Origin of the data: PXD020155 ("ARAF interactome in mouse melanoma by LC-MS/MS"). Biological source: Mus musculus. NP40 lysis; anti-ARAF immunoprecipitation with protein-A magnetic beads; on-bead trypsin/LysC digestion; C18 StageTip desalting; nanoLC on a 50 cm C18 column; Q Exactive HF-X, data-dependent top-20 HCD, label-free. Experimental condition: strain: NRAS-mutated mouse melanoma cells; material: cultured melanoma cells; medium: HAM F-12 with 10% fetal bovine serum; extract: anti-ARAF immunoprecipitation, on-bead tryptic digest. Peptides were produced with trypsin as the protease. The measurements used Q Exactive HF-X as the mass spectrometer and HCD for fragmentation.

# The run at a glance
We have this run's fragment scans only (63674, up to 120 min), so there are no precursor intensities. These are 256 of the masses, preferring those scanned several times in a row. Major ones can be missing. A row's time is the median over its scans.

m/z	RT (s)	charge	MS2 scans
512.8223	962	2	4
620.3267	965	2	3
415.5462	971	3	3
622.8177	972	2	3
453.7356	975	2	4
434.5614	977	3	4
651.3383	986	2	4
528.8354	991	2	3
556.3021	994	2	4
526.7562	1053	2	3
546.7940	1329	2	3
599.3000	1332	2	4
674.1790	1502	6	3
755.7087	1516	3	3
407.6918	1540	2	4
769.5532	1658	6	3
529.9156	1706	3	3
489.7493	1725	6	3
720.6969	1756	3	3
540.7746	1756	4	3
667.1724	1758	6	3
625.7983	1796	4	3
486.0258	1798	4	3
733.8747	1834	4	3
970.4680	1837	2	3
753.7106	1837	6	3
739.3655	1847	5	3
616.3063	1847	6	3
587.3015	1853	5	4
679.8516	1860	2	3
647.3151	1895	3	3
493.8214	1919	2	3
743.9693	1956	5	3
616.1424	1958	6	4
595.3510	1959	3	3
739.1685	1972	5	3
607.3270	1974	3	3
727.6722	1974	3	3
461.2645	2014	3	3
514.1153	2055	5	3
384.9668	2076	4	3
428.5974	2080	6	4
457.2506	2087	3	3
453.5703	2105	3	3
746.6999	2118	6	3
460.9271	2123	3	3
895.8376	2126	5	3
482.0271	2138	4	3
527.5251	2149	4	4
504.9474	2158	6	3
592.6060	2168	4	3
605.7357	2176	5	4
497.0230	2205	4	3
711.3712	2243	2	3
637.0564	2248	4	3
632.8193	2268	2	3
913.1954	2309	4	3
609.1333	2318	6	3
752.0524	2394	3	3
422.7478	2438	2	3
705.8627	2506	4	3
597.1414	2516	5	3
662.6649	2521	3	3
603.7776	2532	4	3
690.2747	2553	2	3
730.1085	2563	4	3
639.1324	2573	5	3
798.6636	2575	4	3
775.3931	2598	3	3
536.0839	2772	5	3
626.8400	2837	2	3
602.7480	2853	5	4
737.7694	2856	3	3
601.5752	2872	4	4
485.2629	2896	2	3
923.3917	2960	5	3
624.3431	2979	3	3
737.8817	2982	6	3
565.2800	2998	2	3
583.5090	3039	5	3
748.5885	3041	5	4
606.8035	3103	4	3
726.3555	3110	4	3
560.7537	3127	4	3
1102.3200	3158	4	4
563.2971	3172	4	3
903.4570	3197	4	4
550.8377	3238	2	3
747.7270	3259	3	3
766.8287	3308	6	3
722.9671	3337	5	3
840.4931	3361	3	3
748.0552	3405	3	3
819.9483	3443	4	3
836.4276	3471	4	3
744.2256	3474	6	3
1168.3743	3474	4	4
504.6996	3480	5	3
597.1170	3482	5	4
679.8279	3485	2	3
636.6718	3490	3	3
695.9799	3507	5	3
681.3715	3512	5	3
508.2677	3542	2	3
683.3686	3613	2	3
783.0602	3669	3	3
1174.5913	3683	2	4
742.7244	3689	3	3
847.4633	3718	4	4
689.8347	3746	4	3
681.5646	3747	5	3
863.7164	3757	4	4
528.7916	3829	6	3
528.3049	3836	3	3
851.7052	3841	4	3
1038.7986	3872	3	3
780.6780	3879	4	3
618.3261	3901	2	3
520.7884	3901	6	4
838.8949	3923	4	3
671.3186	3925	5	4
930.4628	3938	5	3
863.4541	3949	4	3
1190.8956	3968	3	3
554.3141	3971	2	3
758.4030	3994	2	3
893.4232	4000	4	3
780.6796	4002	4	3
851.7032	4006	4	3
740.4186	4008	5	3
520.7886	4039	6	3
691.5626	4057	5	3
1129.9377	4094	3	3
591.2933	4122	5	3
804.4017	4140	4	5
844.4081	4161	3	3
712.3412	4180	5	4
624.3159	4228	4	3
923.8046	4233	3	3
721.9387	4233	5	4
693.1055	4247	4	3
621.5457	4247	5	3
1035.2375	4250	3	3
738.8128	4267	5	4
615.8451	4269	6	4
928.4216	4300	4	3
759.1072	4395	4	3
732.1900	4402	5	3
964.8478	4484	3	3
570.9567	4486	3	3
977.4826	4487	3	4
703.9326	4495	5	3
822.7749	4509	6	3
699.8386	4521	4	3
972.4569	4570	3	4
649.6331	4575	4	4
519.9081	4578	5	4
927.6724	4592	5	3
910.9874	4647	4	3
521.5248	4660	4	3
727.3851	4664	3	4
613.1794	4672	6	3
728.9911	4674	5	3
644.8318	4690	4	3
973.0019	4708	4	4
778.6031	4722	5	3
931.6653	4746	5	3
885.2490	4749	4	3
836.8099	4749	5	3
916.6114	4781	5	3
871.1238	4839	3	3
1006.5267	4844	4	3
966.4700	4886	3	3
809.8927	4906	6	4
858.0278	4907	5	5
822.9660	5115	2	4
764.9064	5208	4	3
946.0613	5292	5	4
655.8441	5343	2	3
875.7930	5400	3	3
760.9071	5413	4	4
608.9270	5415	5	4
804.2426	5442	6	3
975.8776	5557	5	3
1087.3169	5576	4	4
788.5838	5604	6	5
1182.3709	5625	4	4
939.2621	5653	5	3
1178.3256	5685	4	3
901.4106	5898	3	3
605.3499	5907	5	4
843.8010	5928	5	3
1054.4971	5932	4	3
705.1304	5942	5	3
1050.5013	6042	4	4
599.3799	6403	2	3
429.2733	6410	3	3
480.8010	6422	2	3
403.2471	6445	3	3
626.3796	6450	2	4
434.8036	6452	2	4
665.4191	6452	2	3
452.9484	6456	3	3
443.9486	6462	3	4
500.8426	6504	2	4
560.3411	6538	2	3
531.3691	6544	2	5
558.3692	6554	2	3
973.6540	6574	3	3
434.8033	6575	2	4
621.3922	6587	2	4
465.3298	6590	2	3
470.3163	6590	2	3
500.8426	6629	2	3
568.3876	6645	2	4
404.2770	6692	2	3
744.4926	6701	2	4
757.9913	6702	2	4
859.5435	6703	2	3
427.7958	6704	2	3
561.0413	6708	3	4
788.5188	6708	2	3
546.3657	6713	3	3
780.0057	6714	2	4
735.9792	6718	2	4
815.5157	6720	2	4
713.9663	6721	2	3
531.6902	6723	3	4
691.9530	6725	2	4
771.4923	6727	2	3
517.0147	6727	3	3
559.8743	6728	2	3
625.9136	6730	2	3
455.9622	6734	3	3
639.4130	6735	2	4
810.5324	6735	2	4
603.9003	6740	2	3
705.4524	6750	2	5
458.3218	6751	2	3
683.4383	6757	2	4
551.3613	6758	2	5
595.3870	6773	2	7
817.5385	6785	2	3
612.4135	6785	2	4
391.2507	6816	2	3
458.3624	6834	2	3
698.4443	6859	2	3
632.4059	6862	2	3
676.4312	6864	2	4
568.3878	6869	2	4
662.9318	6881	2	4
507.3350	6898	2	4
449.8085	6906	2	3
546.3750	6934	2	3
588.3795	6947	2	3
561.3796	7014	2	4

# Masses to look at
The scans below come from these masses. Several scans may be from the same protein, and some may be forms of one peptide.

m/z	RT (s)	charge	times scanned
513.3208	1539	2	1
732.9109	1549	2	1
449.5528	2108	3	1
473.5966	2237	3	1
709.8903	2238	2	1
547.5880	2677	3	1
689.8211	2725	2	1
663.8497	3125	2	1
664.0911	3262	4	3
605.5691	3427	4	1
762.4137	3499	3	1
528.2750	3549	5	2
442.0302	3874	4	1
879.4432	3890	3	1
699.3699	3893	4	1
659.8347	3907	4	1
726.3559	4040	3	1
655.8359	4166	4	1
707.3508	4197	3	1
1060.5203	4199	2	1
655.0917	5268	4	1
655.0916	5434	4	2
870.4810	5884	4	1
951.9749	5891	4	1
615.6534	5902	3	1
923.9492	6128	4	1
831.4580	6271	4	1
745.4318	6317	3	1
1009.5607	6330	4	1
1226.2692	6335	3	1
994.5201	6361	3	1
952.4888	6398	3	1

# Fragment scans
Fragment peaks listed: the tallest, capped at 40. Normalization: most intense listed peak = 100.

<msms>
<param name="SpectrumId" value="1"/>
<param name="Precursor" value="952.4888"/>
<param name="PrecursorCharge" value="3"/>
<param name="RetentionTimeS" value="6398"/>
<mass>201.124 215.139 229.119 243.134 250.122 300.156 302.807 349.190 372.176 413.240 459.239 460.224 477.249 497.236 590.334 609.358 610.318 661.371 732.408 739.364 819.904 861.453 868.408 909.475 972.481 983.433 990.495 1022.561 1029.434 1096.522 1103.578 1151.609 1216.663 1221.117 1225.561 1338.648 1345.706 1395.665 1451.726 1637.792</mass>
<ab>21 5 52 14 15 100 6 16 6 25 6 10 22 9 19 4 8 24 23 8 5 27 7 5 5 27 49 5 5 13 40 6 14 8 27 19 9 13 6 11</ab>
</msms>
Ion assignments: 250.122 [y2+] | 349.190 [y3+] | 477.249 [y4+] | 590.334 [y5+] | 661.371 [y6+] | 732.408 [y7+] | 861.453 [y8+] | 990.495 [y9+] | 1103.578 [y10+] | 1216.663 [y11+] | 1345.706 [y12+] | 1221.117 [y22++] | 229.119 [b2+] | 300.156 [b3+] | 413.240 [b4+] | 609.358 [b6+] | 909.475 [b9+] | 1022.561 [b10+] | 1395.665 [b13+] | 1637.792 [b15+] | 459.239 [y4-H2O+] | 460.224 [y4-NH3+] | 972.481 [y9-H2O+] | 201.124 [a2+] | 215.139 [int EL-CO] | 243.134 [int EL] | 372.176 [int ELE] | 497.236 [int PVGNE] | 610.318 [int PVGNEL]
Best candidate: DLALPVGNELEEDLEILEEAALQVCK picked at isotope +2
Confidence: 99%
Could also be: none
Protein: E3 ubiquitin-protein ligase MYCBP2 (Mycbp2, Q7TPH6)

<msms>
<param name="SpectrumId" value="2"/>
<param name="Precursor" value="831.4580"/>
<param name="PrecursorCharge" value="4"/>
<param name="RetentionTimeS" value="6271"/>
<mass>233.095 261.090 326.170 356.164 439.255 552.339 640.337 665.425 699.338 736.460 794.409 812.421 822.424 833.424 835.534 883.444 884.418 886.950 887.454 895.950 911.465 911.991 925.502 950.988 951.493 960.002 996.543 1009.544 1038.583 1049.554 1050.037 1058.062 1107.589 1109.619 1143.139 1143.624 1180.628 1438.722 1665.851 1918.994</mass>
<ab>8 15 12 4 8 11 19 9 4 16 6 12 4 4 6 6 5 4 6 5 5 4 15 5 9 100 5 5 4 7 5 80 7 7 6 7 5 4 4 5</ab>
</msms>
Ion assignments: 1180.628 [y9+] | 1438.722 [y11+] | 1665.851 [y13+] | 833.424 [y13++] | 911.465 [y15++] | 1918.994 [y16+] | 960.002 [y16++] | 640.337 [y16+++] | 1009.544 [y17++] | 1058.062 [y18++] | 1107.589 [y19++] | 261.090 [b2+] | 699.338 [b6+] | 812.421 [b7+] | 925.502 [b8+] | 1038.583 [b9+] | 1109.619 [b10+] | 950.988 [y16-H2O++] | 951.493 [y16-NH3++] | 1049.554 [y18-NH3++] | 356.164 [b3-H2O+] | 794.409 [b7-H2O+] | 233.095 [a2+] | 326.170 [int PLD] | 439.255 [int IPLD] | 552.339 [int PLDLL] | 665.425 [int PLDLLL]
Best candidate: EMIPLDLLLAVPVPGVNIEEHLQLRQEEK
Confidence: 90%
Could also be: none
Protein: E3 ubiquitin-protein ligase MYCBP2 (Mycbp2, Q7TPH6)

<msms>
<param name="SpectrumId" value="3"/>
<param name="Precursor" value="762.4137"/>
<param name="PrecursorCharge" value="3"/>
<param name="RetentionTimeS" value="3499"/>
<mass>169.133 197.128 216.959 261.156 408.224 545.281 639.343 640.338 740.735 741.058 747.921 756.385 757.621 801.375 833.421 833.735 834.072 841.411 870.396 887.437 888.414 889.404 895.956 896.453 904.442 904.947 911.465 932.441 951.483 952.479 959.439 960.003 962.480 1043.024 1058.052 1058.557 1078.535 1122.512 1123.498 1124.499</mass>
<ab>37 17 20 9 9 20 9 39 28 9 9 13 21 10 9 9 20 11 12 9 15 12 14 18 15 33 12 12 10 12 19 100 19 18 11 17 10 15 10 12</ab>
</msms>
Relative to scan 2, the neutral mass is about 1037.58 Da lighter. Shared peaks include that scan's y13++, y15++, y16++ and y18++.
Ion assignments: 833.421 [y13++] | 911.465 [y15++] | 960.003 [y16++] | 1058.052 [y18++] | 951.483 [y16-NH3++] | 1058.557 [y18++ 13C]
Best candidate: AVPVPGVNIEEHLQLRQEEK
Confidence: 60%
Could also be: none
Protein: E3 ubiquitin-protein ligase MYCBP2 (Mycbp2, Q7TPH6), if the peptide is right

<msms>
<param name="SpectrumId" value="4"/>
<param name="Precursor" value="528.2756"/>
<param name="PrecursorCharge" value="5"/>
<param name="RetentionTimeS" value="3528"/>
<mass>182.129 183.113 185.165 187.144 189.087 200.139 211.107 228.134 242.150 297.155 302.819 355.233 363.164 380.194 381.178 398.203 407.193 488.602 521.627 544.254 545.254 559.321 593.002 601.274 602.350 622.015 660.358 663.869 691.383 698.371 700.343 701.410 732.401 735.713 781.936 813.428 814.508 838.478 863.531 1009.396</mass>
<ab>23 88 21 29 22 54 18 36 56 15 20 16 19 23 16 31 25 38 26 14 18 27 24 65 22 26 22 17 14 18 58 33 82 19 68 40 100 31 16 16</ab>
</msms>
Ion assignments: 407.193 [y3+] | 544.254 [y4+] | 601.274 [y5+] | 700.343 [y6+] | 813.428 [y7+] | 663.869 [y11++] | 732.401 [y12++] | 488.602 [y12+++] | 781.936 [y13++] | 521.627 [y13+++] | 838.478 [y14++] | 559.321 [y14+++] | 593.002 [y15+++] | 622.015 [y16+++] | 660.358 [y17+++] | 698.371 [y18+++] | 228.134 [b2+] | 545.254 [b5+] | 211.107 [b2-NH3+] | 297.155 [b3-H2O+] | 398.203 [b4-H2O+] | 200.139 [a2+] | 189.087 [int ST]
Best candidate: QVSTENDSTLVHRFPLLVGHMEK
Confidence: 99%
Could also be: none
Protein: E3 ubiquitin-protein ligase MYCBP2 (Mycbp2, Q7TPH6)

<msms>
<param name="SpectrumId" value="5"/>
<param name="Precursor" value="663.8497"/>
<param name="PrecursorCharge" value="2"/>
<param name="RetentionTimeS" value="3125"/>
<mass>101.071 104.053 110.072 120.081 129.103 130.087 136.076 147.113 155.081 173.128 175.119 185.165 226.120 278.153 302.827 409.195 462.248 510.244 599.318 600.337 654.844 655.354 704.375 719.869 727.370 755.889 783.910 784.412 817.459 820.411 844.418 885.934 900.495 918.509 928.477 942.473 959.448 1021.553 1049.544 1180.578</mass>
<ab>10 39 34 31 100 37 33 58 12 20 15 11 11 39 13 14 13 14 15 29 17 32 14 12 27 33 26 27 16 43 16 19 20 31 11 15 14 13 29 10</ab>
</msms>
Ion assignments: 147.113 [y1+] | 278.153 [y2+] | 409.195 [y3+] | 510.244 [y4+] | 704.375 [b6+] | 817.459 [b7+] | 918.509 [b8+] | 1049.544 [b9+] | 1180.578 [b10+] | 129.103 [y1-H2O+] | 130.087 [y1-NH3+] | 900.495 [b8-H2O+] | 1021.553 [a9+] | 654.844 [prec-H2O++] | 104.053 [immonium M] | 136.076 [immonium Y]
Best candidate: EARYIAITMMK
Confidence: 99%
Could also be: none
Protein: E3 ubiquitin-protein ligase MYCBP2 (Mycbp2, Q7TPH6)

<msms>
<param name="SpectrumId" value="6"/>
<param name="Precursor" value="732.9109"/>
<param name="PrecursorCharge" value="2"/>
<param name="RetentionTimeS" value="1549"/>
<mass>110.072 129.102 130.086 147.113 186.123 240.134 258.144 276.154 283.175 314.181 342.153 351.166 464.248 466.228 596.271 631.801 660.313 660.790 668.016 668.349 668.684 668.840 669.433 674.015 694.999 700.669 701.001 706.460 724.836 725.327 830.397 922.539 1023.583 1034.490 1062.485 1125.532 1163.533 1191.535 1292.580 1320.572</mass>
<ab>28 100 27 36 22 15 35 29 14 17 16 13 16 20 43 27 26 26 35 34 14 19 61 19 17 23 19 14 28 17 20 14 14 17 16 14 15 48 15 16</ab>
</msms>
Ion assignments: 147.113 [y1+] | 706.460 [y6+] | 922.539 [y8+] | 1023.583 [y9+] | 186.123 [b2+] | 314.181 [b3+] | 129.102 [y1-H2O+] | 130.086 [y1-NH3+] | 110.072 [immonium H]
Best candidate: GKQQTSEPVHILK
Confidence: 99%
Could also be: none
Protein: E3 ubiquitin-protein ligase MYCBP2 (Mycbp2, Q7TPH6)
Probably mixed in: FGHGRFQTMEEK [z=2] - 276.154 [y2+] | 342.153 [b3+] | 1062.485 [b9+] | 1125.532 [y9+] | 1191.535 [b10+] | 1320.572 [b11+]

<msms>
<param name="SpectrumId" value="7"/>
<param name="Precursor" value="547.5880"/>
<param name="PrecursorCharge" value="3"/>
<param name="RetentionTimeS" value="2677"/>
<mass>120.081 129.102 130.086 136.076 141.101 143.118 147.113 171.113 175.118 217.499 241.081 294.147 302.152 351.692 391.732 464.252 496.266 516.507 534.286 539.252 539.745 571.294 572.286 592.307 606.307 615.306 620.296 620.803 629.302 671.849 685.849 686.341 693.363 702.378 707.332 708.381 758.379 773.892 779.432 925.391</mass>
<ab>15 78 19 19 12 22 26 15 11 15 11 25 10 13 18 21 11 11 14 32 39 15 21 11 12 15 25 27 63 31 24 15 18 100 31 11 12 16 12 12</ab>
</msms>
Ion assignments: 147.113 [y1+] | 294.147 [y2+] | 464.252 [y4+] | 592.307 [y5+] | 693.363 [y6+] | 302.152 [b3+] | 129.102 [y1-H2O+] | 130.086 [y1-NH3+]
Best candidate: MGIASTEEETQAVM(ox)K
Confidence: 90%
Could also be: none
Protein: E3 ubiquitin-protein ligase MYCBP2 (Mycbp2, Q7TPH6)

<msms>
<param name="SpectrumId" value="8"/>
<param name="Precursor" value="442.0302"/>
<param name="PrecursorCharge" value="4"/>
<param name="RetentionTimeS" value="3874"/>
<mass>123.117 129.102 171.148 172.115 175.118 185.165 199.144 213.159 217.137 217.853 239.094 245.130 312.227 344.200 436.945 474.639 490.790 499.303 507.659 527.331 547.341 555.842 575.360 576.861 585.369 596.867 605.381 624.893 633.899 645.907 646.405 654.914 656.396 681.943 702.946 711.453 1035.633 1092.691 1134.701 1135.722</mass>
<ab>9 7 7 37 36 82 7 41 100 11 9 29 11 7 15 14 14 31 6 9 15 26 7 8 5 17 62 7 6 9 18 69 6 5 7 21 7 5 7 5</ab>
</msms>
Ion assignments: 175.118 [y1+] | 499.303 [y8++] | 555.842 [y9++] | 605.381 [y10++] | 654.914 [y11++] | 436.945 [y11+++] | 711.453 [y12++] | 474.639 [y12+++] | 507.659 [y13+++] | 245.130 [b2+] | 344.200 [b3+] | 490.790 [y8-NH3++] | 596.867 [y10-NH3++] | 645.907 [y11-H2O++] | 646.405 [y11-NH3++] | 702.946 [y12-NH3++] | 217.137 [a2+] | 171.148 [int VV-CO] | 185.165 [int LV-CO] | 199.144 [int VV] | 213.159 [int LV] | 312.227 [int VIV]
Best candidate: MLVIVVLPVRNSLRR
Confidence: 99%
Could also be: none
Protein: E3 ubiquitin-protein ligase MYCBP2 (Mycbp2, Q7TPH6)

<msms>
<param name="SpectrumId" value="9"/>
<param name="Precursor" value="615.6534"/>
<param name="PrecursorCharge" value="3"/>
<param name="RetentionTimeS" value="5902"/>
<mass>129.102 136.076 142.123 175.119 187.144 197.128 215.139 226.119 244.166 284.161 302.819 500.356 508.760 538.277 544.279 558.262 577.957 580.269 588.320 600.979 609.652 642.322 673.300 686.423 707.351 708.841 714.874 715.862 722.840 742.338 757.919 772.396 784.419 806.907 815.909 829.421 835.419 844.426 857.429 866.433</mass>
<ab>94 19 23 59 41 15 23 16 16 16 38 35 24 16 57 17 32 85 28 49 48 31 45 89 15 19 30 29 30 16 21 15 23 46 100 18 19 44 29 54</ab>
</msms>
Ion assignments: 175.119 [y1+] | 500.356 [y4+] | 686.423 [y6+] | 642.322 [y11++] | 715.862 [y12++] | 772.396 [y13++] | 815.909 [y14++] | 544.279 [y14+++] | 866.433 [y15++] | 577.957 [y15+++] | 215.139 [b2+] | 707.351 [y12-NH3++] | 806.907 [y14-H2O++] | 857.429 [y15-H2O++] | 197.128 [b2-H2O+] | 284.161 [b3-H2O+] | 187.144 [a2+] | 609.652 [prec-H2O+++] | 136.076 [immonium Y]
Best candidate: LTSLFPIAYDGEVLLR + a calcium ion in place of two protons (+37.947 Da) (site open)
Confidence: 90%
Could also be: none
Protein: E3 ubiquitin-protein ligase MYCBP2 (Mycbp2, Q7TPH6)

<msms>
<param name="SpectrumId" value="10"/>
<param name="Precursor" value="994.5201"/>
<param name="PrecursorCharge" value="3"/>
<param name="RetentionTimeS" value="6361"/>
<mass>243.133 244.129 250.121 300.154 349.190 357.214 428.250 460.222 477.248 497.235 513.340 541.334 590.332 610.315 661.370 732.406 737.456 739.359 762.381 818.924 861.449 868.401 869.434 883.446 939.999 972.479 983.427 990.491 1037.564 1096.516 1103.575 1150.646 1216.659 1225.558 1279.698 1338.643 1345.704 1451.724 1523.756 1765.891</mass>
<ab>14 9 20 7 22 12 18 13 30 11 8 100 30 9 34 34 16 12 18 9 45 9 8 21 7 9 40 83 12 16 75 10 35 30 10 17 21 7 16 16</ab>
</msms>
Ion assignments: 250.121 [y2+] | 349.190 [y3+] | 477.248 [y4+] | 590.332 [y5+] | 661.370 [y6+] | 732.406 [y7+] | 861.449 [y8+] | 990.491 [y9+] | 1103.575 [y10+] | 1216.659 [y11+] | 1345.704 [y12+] | 244.129 [b2+] | 357.214 [b3+] | 428.250 [b4+] | 541.334 [b5+] | 737.456 [b7+] | 1037.564 [b10+] | 1150.646 [b11+] | 1279.698 [b12+] | 1523.756 [b14+] | 762.381 [b14++] | 818.924 [b15++] | 1765.891 [b16+] | 883.446 [b16++] | 460.222 [y4-NH3+] | 972.479 [y9-H2O+] | 513.340 [a5+] | 243.133 [int EL] | 300.154 [int DLA] | 497.235 [int PVGNE] | 610.315 [int PVGNEL]
Best candidate: KDLALPVGNELEEDLEILEEAALQVCK
Confidence: 99%
Could also be: none
Protein: E3 ubiquitin-protein ligase MYCBP2 (Mycbp2, Q7TPH6)

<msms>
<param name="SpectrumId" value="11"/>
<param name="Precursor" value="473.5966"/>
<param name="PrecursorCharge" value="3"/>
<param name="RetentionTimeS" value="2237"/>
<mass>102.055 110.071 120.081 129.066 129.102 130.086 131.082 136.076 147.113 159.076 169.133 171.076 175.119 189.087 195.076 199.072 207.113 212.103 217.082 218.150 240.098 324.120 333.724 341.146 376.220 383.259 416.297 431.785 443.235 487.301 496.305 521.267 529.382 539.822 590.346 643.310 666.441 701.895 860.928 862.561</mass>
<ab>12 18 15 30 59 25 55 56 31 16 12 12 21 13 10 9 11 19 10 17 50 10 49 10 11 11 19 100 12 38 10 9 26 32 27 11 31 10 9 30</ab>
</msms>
Ion assignments: 175.119 [y1+] | 416.297 [y3+] | 529.382 [y4+] | 666.441 [y5+] | 333.724 [y5++] | 383.259 [y6++] | 862.561 [y7+] | 431.785 [y7++] | 496.305 [y8++] | 539.822 [y9++] | 590.346 [y10++] | 240.098 [b2+] | 341.146 [b3+] | 487.301 [y8-H2O++] | 324.120 [b3-NH3+] | 212.103 [a2+] | 171.076 [int TS-H2O] | 189.087 [int TS] | 199.072 [int SE-H2O] | 217.082 [int SE] | 102.055 [immonium E] | 110.071 [immonium H]
Best candidate: (pyro)-QQTSEPVHILKR
Confidence: 99%
Could also be: none
Protein: E3 ubiquitin-protein ligase MYCBP2 (Mycbp2, Q7TPH6)

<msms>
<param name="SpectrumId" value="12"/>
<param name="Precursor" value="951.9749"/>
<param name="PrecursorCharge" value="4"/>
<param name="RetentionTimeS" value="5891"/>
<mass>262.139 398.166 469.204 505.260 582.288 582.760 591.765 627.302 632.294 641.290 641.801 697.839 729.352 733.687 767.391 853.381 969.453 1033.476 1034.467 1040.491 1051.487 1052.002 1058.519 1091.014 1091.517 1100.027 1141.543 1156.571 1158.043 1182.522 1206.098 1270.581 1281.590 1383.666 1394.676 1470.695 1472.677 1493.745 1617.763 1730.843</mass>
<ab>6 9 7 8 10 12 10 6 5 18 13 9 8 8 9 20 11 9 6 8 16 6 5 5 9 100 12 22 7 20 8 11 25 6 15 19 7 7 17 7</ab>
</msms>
Ion assignments: 262.139 [y2+] | 505.260 [y4+] | 767.391 [y6+] | 969.453 [y8+] | 1040.491 [y9+] | 1141.543 [y10+] | 1270.581 [y11+] | 1383.666 [y12+] | 1470.695 [y13+] | 1617.763 [y14+] | 1730.843 [y15+] | 1100.027 [y20++] | 733.687 [y20+++] | 1156.571 [y21++] | 1206.098 [y22++] | 853.381 [b8+] | 1051.487 [b10+] | 1182.522 [b11+] | 591.765 [b11++] | 1281.590 [b12+] | 1394.676 [b13+] | 697.839 [b13++] | 1493.745 [b14+] | 1091.014 [y20-H2O++] | 1091.517 [y20-NH3++] | 1033.476 [b10-H2O+] | 1034.467 [b10-NH3+] | 582.760 [b11-H2O++] | 632.294 [b12-H2O++] | 398.166 [int PGNE] | 469.204 [int PGNEA] | 582.288 [int PGNEAL]
Best candidate: KYSGSSGWPTMVLVLPGNEALFSLETASDYVKDDK
Confidence: 99%
Could also be: none
Protein: E3 ubiquitin-protein ligase MYCBP2 (Mycbp2, Q7TPH6)

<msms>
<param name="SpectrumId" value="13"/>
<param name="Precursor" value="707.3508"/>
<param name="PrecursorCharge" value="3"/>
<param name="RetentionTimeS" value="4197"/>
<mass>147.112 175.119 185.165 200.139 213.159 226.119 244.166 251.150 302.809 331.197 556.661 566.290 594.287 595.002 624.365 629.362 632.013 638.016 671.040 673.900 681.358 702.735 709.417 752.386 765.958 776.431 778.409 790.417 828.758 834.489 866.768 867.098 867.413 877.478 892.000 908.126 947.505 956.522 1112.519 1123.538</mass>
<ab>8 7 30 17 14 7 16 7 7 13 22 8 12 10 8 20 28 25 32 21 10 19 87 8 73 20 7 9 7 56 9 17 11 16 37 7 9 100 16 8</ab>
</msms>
Ion assignments: 147.112 [y1+] | 244.166 [y2+] | 331.197 [y3+] | 629.362 [y7+] | 776.431 [y8+] | 877.478 [y9+] | 1123.538 [y11+] | 681.358 [b8+] | 752.386 [b9+] | 1112.519 [b13+]
Best candidate: IPGSPSAAASSADMTFGGLASPK
Confidence: 90%
Could also be: none
Protein: E3 ubiquitin-protein ligase MYCBP2 (Mycbp2, Q7TPH6)

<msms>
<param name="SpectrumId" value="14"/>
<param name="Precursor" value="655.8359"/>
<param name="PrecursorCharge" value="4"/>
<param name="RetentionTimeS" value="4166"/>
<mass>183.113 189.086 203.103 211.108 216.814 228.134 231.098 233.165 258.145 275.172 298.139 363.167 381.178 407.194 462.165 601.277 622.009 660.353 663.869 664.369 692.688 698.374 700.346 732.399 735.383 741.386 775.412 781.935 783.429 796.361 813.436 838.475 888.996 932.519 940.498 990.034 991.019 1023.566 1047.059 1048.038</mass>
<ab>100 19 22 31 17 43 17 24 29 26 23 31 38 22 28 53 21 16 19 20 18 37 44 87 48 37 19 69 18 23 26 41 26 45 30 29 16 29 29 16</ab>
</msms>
Against scan 4, the neutral mass is about 17.03 Da lighter. Shared peaks include scan 4's y7+, y11++, y12++, y13++, y14++, y16+++, y17+++ and y18+++. Shifted by that mass: scan 4's b2+ to 211.108.
Ion assignments: 407.194 [y3+] | 601.277 [y5+] | 700.346 [y6+] | 813.436 [y7+] | 1023.566 [y9+] | 663.869 [y11++] | 732.399 [y12++] | 781.935 [y13++] | 838.475 [y14++] | 888.996 [y15++] | 932.519 [y16++] | 622.009 [y16+++] | 990.034 [y17++] | 660.353 [y17+++] | 1047.059 [y18++] | 698.374 [y18+++] | 741.386 [y19+++] | 211.108 [b2+] | 298.139 [b3+] | 258.145 [y2-H2O+] | 381.178 [b4-H2O+] | 183.113 [a2+] | 189.086 [int ST] | 203.103 [int TE-CO] | 231.098 [int TE] | 664.369 [y11++ 13C]
Best candidate: (pyro)-QVSTENDSTLVHRFPLLVGHMEK
Confidence: 99%
Could also be: none
Protein: E3 ubiquitin-protein ligase MYCBP2 (Mycbp2, Q7TPH6)

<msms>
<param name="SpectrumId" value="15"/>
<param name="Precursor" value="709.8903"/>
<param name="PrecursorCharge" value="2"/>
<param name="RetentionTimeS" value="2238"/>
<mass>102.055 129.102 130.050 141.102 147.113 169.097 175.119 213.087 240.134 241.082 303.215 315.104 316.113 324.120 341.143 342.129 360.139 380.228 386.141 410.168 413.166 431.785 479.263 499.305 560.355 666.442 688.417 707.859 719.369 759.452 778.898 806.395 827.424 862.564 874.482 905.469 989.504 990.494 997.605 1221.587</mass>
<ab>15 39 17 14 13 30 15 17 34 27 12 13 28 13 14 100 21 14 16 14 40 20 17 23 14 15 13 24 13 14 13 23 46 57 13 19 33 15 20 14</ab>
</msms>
Same neutral mass as scan 11, at another charge and at about the same time. Shared peaks include scan 11's b3+, y1+, y5+, y7+ and y7++.
Ion assignments: 175.119 [y1+] | 303.215 [y2+] | 666.442 [y5+] | 862.564 [y7+] | 431.785 [y7++] | 341.143 [b3+] | 324.120 [b3-NH3+] | 410.168 [b4-H2O+] | 102.055 [immonium E]
Best candidate: (pyro)-QQTSEPVHILKR
Confidence: 90%
Could also be: none
Protein: E3 ubiquitin-protein ligase MYCBP2 (Mycbp2, Q7TPH6)

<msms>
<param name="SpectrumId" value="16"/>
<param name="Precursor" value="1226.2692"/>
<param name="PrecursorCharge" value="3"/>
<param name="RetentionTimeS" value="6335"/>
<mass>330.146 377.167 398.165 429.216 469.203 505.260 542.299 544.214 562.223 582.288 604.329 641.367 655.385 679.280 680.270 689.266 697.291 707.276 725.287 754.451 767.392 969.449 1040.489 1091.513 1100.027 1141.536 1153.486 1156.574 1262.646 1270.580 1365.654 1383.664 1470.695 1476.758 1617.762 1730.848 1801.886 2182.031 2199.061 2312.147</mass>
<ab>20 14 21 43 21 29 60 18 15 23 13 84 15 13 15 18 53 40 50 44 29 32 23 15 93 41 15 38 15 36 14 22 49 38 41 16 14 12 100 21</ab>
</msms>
Against scan 12, the neutral mass is about 128.08 Da lighter. The peaks in common include scan 12's y10+, y11+, y12+, y13+, y14+, y15+, y20++ and y21++. Shifted by that mass: scan 12's b8+ to 725.287 (b7+ here), b14+ to 1365.654 (b13+ here).
Ion assignments: 377.167 [y3+] | 505.260 [y4+] | 604.329 [y5+] | 767.392 [y6+] | 969.449 [y8+] | 1040.489 [y9+] | 1141.536 [y10+] | 1270.580 [y11+] | 1383.664 [y12+] | 1470.695 [y13+] | 1617.762 [y14+] | 1730.848 [y15+] | 1801.886 [y16+] | 2199.061 [y20+] | 1100.027 [y20++] | 2312.147 [y21+] | 1156.574 [y21++] | 1262.646 [y23++] | 1476.758 [y27++] | 725.287 [b7+] | 1365.654 [b13+] | 2182.031 [y20-NH3+] | 1091.513 [y20-NH3++] | 707.276 [b7-H2O+] | 697.291 [a7+] | 330.146 [int PTM] | 398.165 [int PGNE] | 429.216 [int PTMV] | 469.203 [int PGNEA] | 542.299 [int PTMVL] | 582.288 [int PGNEAL] | 641.367 [int PTMVLV]
Best candidate: YSGSSGWPTMVLVLPGNEALFSLETASDYVKDDK
Confidence: 90%
Could also be: none
Protein: E3 ubiquitin-protein ligase MYCBP2 (Mycbp2, Q7TPH6)

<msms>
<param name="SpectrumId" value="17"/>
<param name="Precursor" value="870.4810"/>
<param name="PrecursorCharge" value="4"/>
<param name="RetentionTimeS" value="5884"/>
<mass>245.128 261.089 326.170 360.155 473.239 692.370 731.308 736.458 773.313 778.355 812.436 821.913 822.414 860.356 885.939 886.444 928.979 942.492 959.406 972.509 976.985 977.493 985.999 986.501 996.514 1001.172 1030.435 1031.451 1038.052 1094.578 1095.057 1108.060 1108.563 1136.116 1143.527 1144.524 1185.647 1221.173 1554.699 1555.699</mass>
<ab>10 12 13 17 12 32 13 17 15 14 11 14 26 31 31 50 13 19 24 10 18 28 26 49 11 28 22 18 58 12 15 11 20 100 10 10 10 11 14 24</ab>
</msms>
Compared with scan 2, this peptide measures about 156.09 Da heavier. The peaks in common include scan 2's b2+. Moved by the same mass, divided by the ion's charge: scan 2's y16++ to 1038.052 (y17++ here), y16+++ to 692.370 (y17+++ here), y18++ to 1136.116 (y19++ here), y19++ to 1185.647 (y20++ here).
Ion assignments: 1038.052 [y17++] | 692.370 [y17+++] | 1136.116 [y19++] | 1185.647 [y20++] | 1221.173 [y21++] | 261.089 [b2+] | 326.170 [int PLD]
Best candidate: EMIPLDLLLAVPVPGVNIEEHLQLRQEEKR
Confidence: 60%
Could also be: none
Protein: E3 ubiquitin-protein ligase MYCBP2 (Mycbp2, Q7TPH6), if the peptide is right

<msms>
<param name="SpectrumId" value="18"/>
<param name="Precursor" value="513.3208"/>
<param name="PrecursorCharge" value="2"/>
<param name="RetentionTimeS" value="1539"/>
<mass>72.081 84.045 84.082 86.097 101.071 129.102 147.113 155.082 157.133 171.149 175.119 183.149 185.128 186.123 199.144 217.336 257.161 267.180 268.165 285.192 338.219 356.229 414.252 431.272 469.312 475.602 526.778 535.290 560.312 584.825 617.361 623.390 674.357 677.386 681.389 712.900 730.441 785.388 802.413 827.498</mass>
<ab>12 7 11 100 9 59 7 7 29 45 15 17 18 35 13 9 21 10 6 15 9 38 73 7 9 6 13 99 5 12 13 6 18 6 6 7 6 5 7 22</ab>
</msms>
Ion assignments: 147.113 [y1+] | 617.361 [y5+] | 730.441 [y6+] | 827.498 [y7+] | 414.252 [y7++] | 199.144 [b2+] | 129.102 [y1-H2O+] | 171.149 [a2+] | 681.389 [int PLKENV] | 72.081 [immonium V] | 84.045 [immonium E-H2O] | 84.082 [immonium K-NH3] | 86.097 [immonium L/I]
Best candidate: VVPLKENVK
Confidence: 98%
Could also be: none
Protein: E3 ubiquitin-protein ligase MYCBP2 (Mycbp2, Q7TPH6)

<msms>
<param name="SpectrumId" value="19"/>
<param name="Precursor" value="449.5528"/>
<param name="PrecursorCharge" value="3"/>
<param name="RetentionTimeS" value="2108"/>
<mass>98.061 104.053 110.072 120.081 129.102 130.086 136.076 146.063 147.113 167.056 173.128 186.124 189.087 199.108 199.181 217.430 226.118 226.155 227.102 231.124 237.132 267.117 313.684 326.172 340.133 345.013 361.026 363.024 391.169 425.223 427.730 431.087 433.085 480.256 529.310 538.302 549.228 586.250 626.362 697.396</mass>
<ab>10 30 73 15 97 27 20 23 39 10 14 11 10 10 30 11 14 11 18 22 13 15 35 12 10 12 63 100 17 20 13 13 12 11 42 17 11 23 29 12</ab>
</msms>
Ion assignments: 147.113 [y1+] | 129.102 [y1-H2O+] | 130.086 [y1-NH3+] | 199.181 [a2+] | 104.053 [immonium M] | 110.072 [immonium H]
Best candidate: ILSEGVDHCM(ox)VK
Confidence: 60%
Could also be: none
Protein: E3 ubiquitin-protein ligase MYCBP2 (Mycbp2, Q7TPH6), if the peptide is right

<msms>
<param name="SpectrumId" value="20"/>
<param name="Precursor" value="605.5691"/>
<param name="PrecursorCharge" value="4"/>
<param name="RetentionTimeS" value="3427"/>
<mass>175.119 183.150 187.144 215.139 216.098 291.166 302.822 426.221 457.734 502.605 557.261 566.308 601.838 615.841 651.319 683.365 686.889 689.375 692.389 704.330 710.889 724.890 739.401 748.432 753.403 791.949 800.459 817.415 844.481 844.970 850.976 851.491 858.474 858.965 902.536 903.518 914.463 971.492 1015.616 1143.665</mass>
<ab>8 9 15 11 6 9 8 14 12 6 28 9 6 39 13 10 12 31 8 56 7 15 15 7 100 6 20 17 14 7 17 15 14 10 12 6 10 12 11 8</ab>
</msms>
Ion assignments: 175.119 [y1+] | 426.221 [y3+] | 557.261 [y4+] | 704.330 [y5+] | 817.415 [y6+] | 914.463 [y7+] | 457.734 [y7++] | 971.492 [y8+] | 651.319 [b5+] | 566.308 [b10++] | 615.841 [b11++] | 689.375 [b12++] | 724.890 [b13++] | 753.403 [b14++] | 502.605 [b14+++] | 858.474 [b16++]
Best candidate: HRLEDGRGPLVFAGPIFMNHR
Confidence: 99%
Could also be: none
Protein: E3 ubiquitin-protein ligase MYCBP2 (Mycbp2, Q7TPH6)

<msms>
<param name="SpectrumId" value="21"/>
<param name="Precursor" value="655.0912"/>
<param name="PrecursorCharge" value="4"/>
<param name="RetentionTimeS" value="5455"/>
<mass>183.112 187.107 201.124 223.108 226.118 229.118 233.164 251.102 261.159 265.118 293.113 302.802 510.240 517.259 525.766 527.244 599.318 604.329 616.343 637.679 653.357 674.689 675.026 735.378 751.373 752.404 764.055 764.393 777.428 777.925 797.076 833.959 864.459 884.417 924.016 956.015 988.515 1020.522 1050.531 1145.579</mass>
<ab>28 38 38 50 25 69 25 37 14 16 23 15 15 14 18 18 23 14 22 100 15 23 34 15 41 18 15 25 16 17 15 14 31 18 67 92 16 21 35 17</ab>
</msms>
Ion assignments: 510.240 [y4+] | 599.318 [y10++] | 777.428 [y13++] | 833.959 [y14++] | 956.015 [y16++] | 637.679 [y16+++] | 1020.522 [y17++] | 1145.579 [y19++] | 764.055 [y19+++] | 797.076 [y20+++] | 229.118 [b2+] | 924.016 [y16-CH4SO++] | 201.124 [a2+] | 764.393 [y19+++ 13C] | 777.925 [y13++ 13C]
Best candidate: LDVSYEPM(ox)IVKEARYIAITMMK
Confidence: 90%
Could also be: none
Protein: E3 ubiquitin-protein ligase MYCBP2 (Mycbp2, Q7TPH6)

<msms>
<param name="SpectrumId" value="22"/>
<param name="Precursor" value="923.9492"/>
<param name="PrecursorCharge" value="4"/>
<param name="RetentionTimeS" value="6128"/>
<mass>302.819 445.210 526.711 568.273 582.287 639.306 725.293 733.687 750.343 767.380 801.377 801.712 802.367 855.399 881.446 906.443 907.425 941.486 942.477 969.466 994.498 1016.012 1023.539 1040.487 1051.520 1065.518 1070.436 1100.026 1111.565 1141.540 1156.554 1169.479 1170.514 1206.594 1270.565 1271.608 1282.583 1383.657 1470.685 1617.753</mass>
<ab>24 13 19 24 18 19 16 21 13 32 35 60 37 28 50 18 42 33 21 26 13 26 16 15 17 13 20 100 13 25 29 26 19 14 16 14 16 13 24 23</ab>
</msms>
Relative to scan 16, the neutral mass is about 15.98 Da heavier. Recurring here: that scan's y9+, y10+, y11+, y12+, y13+, y14+, y20++ and y21++.
Ion assignments: 767.380 [y6+] | 969.466 [y8+] | 1040.487 [y9+] | 1141.540 [y10+] | 1270.565 [y11+] | 1383.657 [y12+] | 1470.685 [y13+] | 1617.753 [y14+] | 1051.520 [y19++] | 1100.026 [y20++] | 733.687 [y20+++] | 1156.554 [y21++] | 725.293 [b7+] | 1070.436 [b10+] | 1169.479 [b11+] | 1282.583 [b12+] | 445.210 [int PTM(ox)V] | 582.287 [int PGNEAL]
Best candidate: YSGSSGWPTM(ox)VLVLPGNEALFSLETASDYVKDDK
Confidence: 90%
Could also be: none
Protein: E3 ubiquitin-protein ligase MYCBP2 (Mycbp2, Q7TPH6)

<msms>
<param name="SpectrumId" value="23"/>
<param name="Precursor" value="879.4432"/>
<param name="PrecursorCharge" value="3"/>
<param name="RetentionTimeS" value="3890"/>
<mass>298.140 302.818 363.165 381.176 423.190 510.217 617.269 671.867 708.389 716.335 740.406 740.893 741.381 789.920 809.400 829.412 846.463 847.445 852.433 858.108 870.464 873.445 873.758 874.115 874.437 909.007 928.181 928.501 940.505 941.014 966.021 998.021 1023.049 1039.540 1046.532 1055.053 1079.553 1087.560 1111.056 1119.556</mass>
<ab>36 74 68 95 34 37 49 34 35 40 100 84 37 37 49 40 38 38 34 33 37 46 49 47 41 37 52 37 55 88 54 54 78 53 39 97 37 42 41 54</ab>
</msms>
Compared with scan 14, this peptide measures about 15.99 Da heavier. Recurring here: scan 14's b3+. Shifted by that mass: scan 14's y3+ to 423.190, y5+ to 617.269, y6+ to 716.335, y7+ to 829.412, y9+ to 1039.540.
Ion assignments: 423.190 [y3+] | 617.269 [y5+] | 716.335 [y6+] | 829.412 [y7+] | 1039.540 [y9+] | 671.867 [y11++] | 740.406 [y12++] | 789.920 [y13++] | 846.463 [y14++] | 940.505 [y16++] | 998.021 [y17++] | 1055.053 [y18++] | 1119.556 [y19++] | 809.400 [y21+++] | 298.140 [b3+] | 708.389 [y12-CH4SO++] | 966.021 [y17-CH4SO++] | 1023.049 [y18-CH4SO++] | 1046.532 [y18-NH3++] | 1087.560 [y19-CH4SO++] | 1111.056 [y19-NH3++] | 381.176 [b4-H2O+] | 510.217 [b5-H2O+] | 858.108 [prec-CH4SO+++] | 873.445 [prec-H2O+++] | 873.758 [prec-NH3+++] | 941.014 [y16++ 13C]
Best candidate: (pyro)-QVSTENDSTLVHRFPLLVGHM(ox)EK
Confidence: 99%
Could also be: none
Protein: E3 ubiquitin-protein ligase MYCBP2 (Mycbp2, Q7TPH6)

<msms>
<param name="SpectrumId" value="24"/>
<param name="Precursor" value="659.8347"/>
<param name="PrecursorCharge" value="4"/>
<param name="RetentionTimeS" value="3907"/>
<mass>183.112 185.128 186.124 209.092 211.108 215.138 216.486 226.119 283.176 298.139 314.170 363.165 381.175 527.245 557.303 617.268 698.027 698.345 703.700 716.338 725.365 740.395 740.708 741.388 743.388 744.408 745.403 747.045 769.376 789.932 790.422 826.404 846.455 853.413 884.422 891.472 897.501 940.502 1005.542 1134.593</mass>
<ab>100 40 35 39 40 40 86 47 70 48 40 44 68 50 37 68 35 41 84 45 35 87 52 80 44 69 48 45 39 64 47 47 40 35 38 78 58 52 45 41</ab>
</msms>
The same neutral mass as scan 23, at another charge and at about the same time. Recurring here: that scan's b3+, y5+, y6+, y12++, y13++ and y16++.
Ion assignments: 617.268 [y5+] | 716.338 [y6+] | 740.395 [y12++] | 789.932 [y13++] | 940.502 [y16++] | 703.700 [y18+++] | 211.108 [b2+] | 298.139 [b3+] | 381.175 [b4-H2O+] | 183.112 [a2+]
Best candidate: (pyro)-QVSTENDSTLVHRFPLLVGHM(ox)EK
Confidence: 90%
Could also be: none
Protein: E3 ubiquitin-protein ligase MYCBP2 (Mycbp2, Q7TPH6)

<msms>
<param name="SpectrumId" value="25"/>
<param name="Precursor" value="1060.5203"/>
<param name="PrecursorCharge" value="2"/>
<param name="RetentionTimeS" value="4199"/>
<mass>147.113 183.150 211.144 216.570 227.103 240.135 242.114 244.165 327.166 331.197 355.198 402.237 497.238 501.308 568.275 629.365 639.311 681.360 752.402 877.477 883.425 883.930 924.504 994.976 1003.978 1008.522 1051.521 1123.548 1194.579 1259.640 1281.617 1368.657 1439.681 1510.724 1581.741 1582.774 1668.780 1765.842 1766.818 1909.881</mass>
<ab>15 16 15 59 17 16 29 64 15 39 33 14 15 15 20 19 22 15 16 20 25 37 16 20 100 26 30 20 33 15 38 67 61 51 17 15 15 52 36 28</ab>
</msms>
Same neutral mass as scan 13, in a different charge state and at about the same time. Shared peaks include scan 13's b8+, b9+, y1+, y2+, y3+, y7+, y9+ and y11+.
Ion assignments: 147.113 [y1+] | 244.165 [y2+] | 331.197 [y3+] | 402.237 [y4+] | 629.365 [y7+] | 877.477 [y9+] | 1008.522 [y10+] | 1123.548 [y11+] | 1194.579 [y12+] | 1281.617 [y13+] | 1368.657 [y14+] | 1439.681 [y15+] | 1510.724 [y16+] | 1581.741 [y17+] | 1668.780 [y18+] | 1765.842 [y19+] | 883.425 [y19++] | 1909.881 [y21+] | 1003.978 [y22++] | 211.144 [b2+] | 355.198 [b4+] | 681.360 [b8+] | 752.402 [b9+] | 994.976 [y22-H2O++] | 183.150 [a2+] | 1051.521 [prec-H2O++] | 242.114 [int PGS] | 327.166 [int PSAA] | 497.238 [int PGSPSA] | 883.930 [y19++ 13C]
Best candidate: IPGSPSAAASSADMTFGGLASPK
Confidence: 99%
Could also be: none
Protein: E3 ubiquitin-protein ligase MYCBP2 (Mycbp2, Q7TPH6)

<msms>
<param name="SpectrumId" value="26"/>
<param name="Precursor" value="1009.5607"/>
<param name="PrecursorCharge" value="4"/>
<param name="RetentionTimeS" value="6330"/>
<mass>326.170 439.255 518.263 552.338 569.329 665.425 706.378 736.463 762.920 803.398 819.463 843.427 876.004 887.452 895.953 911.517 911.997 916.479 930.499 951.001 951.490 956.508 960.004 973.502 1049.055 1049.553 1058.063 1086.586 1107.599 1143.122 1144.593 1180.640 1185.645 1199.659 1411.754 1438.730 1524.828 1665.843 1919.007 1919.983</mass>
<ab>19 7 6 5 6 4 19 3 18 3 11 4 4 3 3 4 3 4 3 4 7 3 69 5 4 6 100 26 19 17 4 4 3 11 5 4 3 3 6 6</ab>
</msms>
Relative to scan 2, this peptide measures about 712.41 Da heavier. Recurring here: that scan's y9+, y11+, y13+, y16+, y16++, y18++ and y19++. Shifted by that mass: scan 2's b2+ to 973.502 (b9+ here), b6+ to 1411.754 (b13+ here), b7+ to 1524.828 (b14+ here).
Ion assignments: 930.499 [y7+] | 1180.640 [y9+] | 1438.730 [y11+] | 1665.843 [y13+] | 1919.007 [y16+] | 960.004 [y16++] | 1058.063 [y18++] | 1107.599 [y19++] | 1143.122 [y20++] | 1199.659 [y21++] | 569.329 [b6+] | 973.502 [b9+] | 1086.586 [b10+] | 1411.754 [b13+] | 706.378 [b13++] | 1524.828 [b14+] | 762.920 [b14++] | 819.463 [b15++] | 876.004 [b16++] | 911.517 [b17++] | 951.001 [y16-H2O++] | 951.490 [y16-NH3++] | 1049.055 [y18-H2O++] | 1049.553 [y18-NH3++] | 326.170 [int PLD] | 439.255 [int IPLD] | 518.263 [int KEM(ox)I] | 552.338 [int PLDLL] | 665.425 [int PLDLLL]
Best candidate: GILDAVKEM(ox)IPLDLLLAVPVPGVNIEEHLQLRQEEK
Confidence: 90%
Could also be: none
Protein: E3 ubiquitin-protein ligase MYCBP2 (Mycbp2, Q7TPH6)

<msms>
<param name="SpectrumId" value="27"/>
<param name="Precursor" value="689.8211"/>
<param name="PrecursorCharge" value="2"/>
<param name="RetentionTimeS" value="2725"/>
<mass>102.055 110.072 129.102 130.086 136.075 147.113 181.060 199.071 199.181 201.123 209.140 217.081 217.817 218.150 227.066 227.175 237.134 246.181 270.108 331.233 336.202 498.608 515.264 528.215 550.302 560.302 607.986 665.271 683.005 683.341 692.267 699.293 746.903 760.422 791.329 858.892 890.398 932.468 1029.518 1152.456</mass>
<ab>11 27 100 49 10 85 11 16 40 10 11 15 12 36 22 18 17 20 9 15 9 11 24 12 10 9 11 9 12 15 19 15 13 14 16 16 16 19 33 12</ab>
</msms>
Ion assignments: 147.113 [y1+] | 246.181 [y2+] | 528.215 [y4+] | 665.271 [y5+] | 1152.456 [y10+] | 227.175 [b2+] | 129.102 [y1-H2O+] | 130.086 [y1-NH3+] | 199.181 [a2+] | 102.055 [immonium E] | 110.072 [immonium H]
Best candidate: ILSEGVDHC(triox)MVK
Confidence: 40%
Could also be: none
Protein: E3 ubiquitin-protein ligase MYCBP2 (Mycbp2, Q7TPH6), if the peptide is right

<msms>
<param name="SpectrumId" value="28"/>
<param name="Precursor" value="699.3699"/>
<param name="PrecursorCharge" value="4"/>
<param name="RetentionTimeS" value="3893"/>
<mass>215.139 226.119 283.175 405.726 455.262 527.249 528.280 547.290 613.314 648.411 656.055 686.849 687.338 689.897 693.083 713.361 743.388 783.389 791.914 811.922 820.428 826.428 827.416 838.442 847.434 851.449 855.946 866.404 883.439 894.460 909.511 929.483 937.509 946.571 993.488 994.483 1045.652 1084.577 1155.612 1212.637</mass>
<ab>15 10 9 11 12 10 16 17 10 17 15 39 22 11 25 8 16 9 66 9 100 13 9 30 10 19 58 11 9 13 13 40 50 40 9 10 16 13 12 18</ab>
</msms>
Ion assignments: 613.314 [y10++] | 686.849 [y11++] | 743.388 [y12++] | 791.914 [y13++] | 528.280 [y13+++] | 820.428 [y14++] | 547.290 [y14+++] | 855.946 [y15++] | 929.483 [y16++] | 851.449 [y23+++] | 894.460 [y24+++] | 838.442 [b8+] | 937.509 [b9+] | 1084.577 [b10+] | 1155.612 [b11+] | 1212.637 [b12+] | 811.922 [y14-NH3++] | 847.434 [y15-NH3++] | 215.139 [a2+] | 909.511 [a9+] | 226.119 [int AGP]
Best candidate: LEDGRGPLVFAGPIFMNHREQALAR
Confidence: 90%
Could also be: none
Protein: E3 ubiquitin-protein ligase MYCBP2 (Mycbp2, Q7TPH6)

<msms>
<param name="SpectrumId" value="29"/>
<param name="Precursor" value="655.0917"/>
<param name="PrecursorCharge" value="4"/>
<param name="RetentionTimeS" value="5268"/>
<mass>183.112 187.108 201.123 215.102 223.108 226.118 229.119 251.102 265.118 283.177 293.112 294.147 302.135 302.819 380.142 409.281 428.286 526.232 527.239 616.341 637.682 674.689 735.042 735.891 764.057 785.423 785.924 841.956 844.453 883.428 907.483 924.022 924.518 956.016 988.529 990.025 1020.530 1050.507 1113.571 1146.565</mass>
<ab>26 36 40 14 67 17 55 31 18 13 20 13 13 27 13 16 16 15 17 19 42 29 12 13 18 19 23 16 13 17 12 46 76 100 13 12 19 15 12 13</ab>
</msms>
Same precursor as scan 21, but 3 min earlier. A modification may sit on another residue here, which would move the fragments between the two sites. The peaks in common include that scan's b2+, y16++, y16+++, y17++ and y19+++.
Ion assignments: 294.147 [y2+] | 526.232 [y4+] | 735.891 [y12++] | 785.423 [y13++] | 841.956 [y14++] | 907.483 [y15++] | 956.016 [y16++] | 637.682 [y16+++] | 1020.530 [y17++] | 735.042 [y18+++] | 764.057 [y19+++] | 229.119 [b2+] | 990.025 [b17++] | 988.529 [y17-CH4SO++] | 201.123 [a2+] | 302.135 [int DVS] | 380.142 [int SYE] | 785.924 [y13++ 13C]
Best candidate: LDVSYEPMIVKEARYIAITMM(ox)K
Confidence: 90%
Could also be: LDVSYEPMIVKEARYIAITM(ox)MK (10%)
Protein: E3 ubiquitin-protein ligase MYCBP2 (Mycbp2, Q7TPH6)

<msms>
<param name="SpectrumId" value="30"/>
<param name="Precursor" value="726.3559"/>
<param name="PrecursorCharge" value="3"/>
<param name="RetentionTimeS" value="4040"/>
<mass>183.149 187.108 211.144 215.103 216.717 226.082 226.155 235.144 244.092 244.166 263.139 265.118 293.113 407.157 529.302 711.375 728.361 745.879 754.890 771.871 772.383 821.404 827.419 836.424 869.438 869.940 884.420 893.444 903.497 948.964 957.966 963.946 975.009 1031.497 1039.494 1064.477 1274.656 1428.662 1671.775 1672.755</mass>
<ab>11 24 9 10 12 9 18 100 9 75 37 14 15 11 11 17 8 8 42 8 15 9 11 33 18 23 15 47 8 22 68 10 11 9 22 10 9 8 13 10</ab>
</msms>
Ion assignments: 244.166 [y2+] | 529.302 [y5+] | 903.497 [y8+] | 711.375 [y12++] | 754.890 [y13++] | 836.424 [y14++] | 893.444 [y15++] | 957.966 [y16++] | 1039.494 [y17++] | 263.139 [b2+] | 226.155 [y2-H2O+] | 745.879 [y13-H2O++] | 827.419 [y14-H2O++] | 948.964 [y16-H2O++] | 235.144 [a2+] | 226.082 [int EN-H2O] | 244.092 [int EN] | 265.118 [int YE-CO] | 293.113 [int YE] | 407.157 [int YEN]
Best candidate: VYENYSFEELRFASPTPK
Confidence: 99%
Could also be: none
Protein: E3 ubiquitin-protein ligase MYCBP2 (Mycbp2, Q7TPH6)

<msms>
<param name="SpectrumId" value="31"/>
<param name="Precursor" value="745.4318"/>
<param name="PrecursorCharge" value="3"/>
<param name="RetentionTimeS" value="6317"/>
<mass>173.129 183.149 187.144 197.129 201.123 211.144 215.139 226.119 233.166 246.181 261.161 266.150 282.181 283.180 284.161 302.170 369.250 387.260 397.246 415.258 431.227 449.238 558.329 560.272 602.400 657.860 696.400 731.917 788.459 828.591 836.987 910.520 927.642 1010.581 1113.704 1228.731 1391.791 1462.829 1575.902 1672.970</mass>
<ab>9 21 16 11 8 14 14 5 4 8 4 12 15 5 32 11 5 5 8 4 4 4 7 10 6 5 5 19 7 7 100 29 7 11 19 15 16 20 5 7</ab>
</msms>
Against scan 9, the neutral mass is about 389.34 Da heavier. Recurring here: that scan's b2+. Moved by the same mass, divided by the ion's charge: scan 9's y11++ to 836.987 (y15++ here), y12++ to 910.520 (y16++ here), y14++ to 1010.581 (y18++ here).
Ion assignments: 246.181 [y2+] | 602.400 [y5+] | 927.642 [y8+] | 1113.704 [y10+] | 1228.731 [y11+] | 1391.791 [y12+] | 696.400 [y12++] | 1462.829 [y13+] | 731.917 [y13++] | 1575.902 [y14+] | 788.459 [y14++] | 1672.970 [y15+] | 836.987 [y15++] | 910.520 [y16++] | 1010.581 [y18++] | 215.139 [b2+] | 302.170 [b3+] | 415.258 [b4+] | 197.129 [b2-H2O+] | 284.161 [b3-H2O+] | 397.246 [b4-H2O+] | 187.144 [a2+] | 387.260 [a4+] | 173.129 [int SL-CO] | 183.149 [int PI-CO] | 201.123 [int SL] | 211.144 [int PI] | 233.166 [int LF-CO] | 261.161 [int LF] | 282.181 [int PIA] | 449.238 [int TSLF] | 560.272 [int PIAYD]
Best candidate: LTSLFPIAYDGEVLLRSIVK
Confidence: 99%
Could also be: none
Protein: E3 ubiquitin-protein ligase MYCBP2 (Mycbp2, Q7TPH6)

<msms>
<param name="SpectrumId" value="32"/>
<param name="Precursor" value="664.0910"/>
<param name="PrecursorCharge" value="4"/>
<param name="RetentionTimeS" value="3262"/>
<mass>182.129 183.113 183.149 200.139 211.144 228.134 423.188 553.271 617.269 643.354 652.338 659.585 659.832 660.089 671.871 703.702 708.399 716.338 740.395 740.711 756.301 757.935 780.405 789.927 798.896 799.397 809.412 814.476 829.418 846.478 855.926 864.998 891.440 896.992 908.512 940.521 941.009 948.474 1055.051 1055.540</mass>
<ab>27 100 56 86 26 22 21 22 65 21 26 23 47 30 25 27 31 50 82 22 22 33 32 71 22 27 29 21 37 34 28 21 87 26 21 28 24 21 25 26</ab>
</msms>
Compared with scan 4, the neutral mass is about 15.99 Da heavier. Recurring here: that scan's b2+. Shifted by that mass, divided by the ion's charge: that scan's y3+ to 423.188, y5+ to 617.269, y6+ to 716.338, y7+ to 829.418, y11++ to 671.871.
Ion assignments: 423.188 [y3+] | 617.269 [y5+] | 716.338 [y6+] | 829.418 [y7+] | 671.871 [y11++] | 740.395 [y12++] | 789.927 [y13++] | 846.478 [y14++] | 896.992 [y15++] | 940.521 [y16++] | 1055.051 [y18++] | 703.702 [y18+++] | 780.405 [y20+++] | 809.412 [y21+++] | 228.134 [b2+] | 553.271 [y5-CH4SO+] | 652.338 [y6-CH4SO+] | 708.399 [y12-CH4SO++] | 757.935 [y13-CH4SO++] | 814.476 [y14-CH4SO++] | 864.998 [y15-CH4SO++] | 908.512 [y16-CH4SO++] | 798.896 [b14-H2O++] | 799.397 [b14-NH3++] | 200.139 [a2+] | 659.585 [prec-H2O++++] | 659.832 [prec-NH3++++] | 183.149 [int PL-CO] | 211.144 [int PL] | 660.089 [prec-NH3++++ 13C]
Best candidate: QVSTENDSTLVHRFPLLVGHM(ox)EK
Confidence: 99%
Could also be: none
Protein: E3 ubiquitin-protein ligase MYCBP2 (Mycbp2, Q7TPH6)

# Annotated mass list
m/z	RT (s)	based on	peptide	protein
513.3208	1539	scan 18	VVPLKENVK	Mycbp2
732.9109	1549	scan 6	GKQQTSEPVHILK	Mycbp2
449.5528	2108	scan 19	ILSEGVDHCM(ox)VK (uncertain)	Mycbp2, if the peptide is right
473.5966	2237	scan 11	(pyro)-QQTSEPVHILKR	Mycbp2
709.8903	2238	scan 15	(pyro)-QQTSEPVHILKR	Mycbp2
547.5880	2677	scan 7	MGIASTEEETQAVM(ox)K	Mycbp2
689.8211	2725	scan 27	ILSEGVDHC(triox)MVK (only a guess)	Mycbp2, if the peptide is right
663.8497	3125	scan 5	EARYIAITMMK	Mycbp2
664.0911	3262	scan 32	QVSTENDSTLVHRFPLLVGHM(ox)EK	Mycbp2
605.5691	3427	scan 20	HRLEDGRGPLVFAGPIFMNHR	Mycbp2
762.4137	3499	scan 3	AVPVPGVNIEEHLQLRQEEK (uncertain)	Mycbp2, if the peptide is right
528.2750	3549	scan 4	QVSTENDSTLVHRFPLLVGHMEK	Mycbp2
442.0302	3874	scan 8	MLVIVVLPVRNSLRR	Mycbp2
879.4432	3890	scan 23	(pyro)-QVSTENDSTLVHRFPLLVGHM(ox)EK	Mycbp2
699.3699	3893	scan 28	LEDGRGPLVFAGPIFMNHREQALAR	Mycbp2
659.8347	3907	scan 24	(pyro)-QVSTENDSTLVHRFPLLVGHM(ox)EK	Mycbp2
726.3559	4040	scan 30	VYENYSFEELRFASPTPK	Mycbp2
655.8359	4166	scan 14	(pyro)-QVSTENDSTLVHRFPLLVGHMEK	Mycbp2
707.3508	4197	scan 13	IPGSPSAAASSADMTFGGLASPK	Mycbp2
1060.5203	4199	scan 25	IPGSPSAAASSADMTFGGLASPK	Mycbp2
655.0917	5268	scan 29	LDVSYEPMIVKEARYIAITMM(ox)K (site uncertain)	Mycbp2
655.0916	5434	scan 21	LDVSYEPM(ox)IVKEARYIAITMMK	Mycbp2
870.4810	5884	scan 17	EMIPLDLLLAVPVPGVNIEEHLQLRQEEKR (uncertain)	Mycbp2, if the peptide is right
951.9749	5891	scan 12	KYSGSSGWPTMVLVLPGNEALFSLETASDYVKDDK	Mycbp2
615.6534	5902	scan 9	LTSLFPIAYDGEVLLR and a calcium ion in place of two protons (+37.947 Da), position not fixed by the fragments	Mycbp2
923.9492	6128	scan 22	YSGSSGWPTM(ox)VLVLPGNEALFSLETASDYVKDDK	Mycbp2
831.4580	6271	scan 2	EMIPLDLLLAVPVPGVNIEEHLQLRQEEK	Mycbp2
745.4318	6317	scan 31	LTSLFPIAYDGEVLLRSIVK	Mycbp2
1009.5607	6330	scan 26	GILDAVKEM(ox)IPLDLLLAVPVPGVNIEEHLQLRQEEK	Mycbp2
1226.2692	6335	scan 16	YSGSSGWPTMVLVLPGNEALFSLETASDYVKDDK	Mycbp2
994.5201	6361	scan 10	KDLALPVGNELEEDLEILEEAALQVCK	Mycbp2
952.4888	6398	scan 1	DLALPVGNELEEDLEILEEAALQVCK picked at isotope +2	Mycbp2

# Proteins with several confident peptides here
- Scans 1, 2, 4, 5, 6, 7, 8, 9, 10, 11, 12, 13, 14, 15, 16, 18, 20, 21, 22, 23, 24, 25, 26, 28, 29, 30, 31 and 32: 20 peptides of E3 ubiquitin-protein ligase MYCBP2 (Mycbp2, Q7TPH6). These scans cover residues 827-862, 870-896, 1210-1224, 1396-1409, 1599-1641, 1662-1676, 1817-1825, 2095-2129, 2173-2199 and 2328-2390 of its 4749 residues. Scans 3, 17, 19 and 27 may belong here too.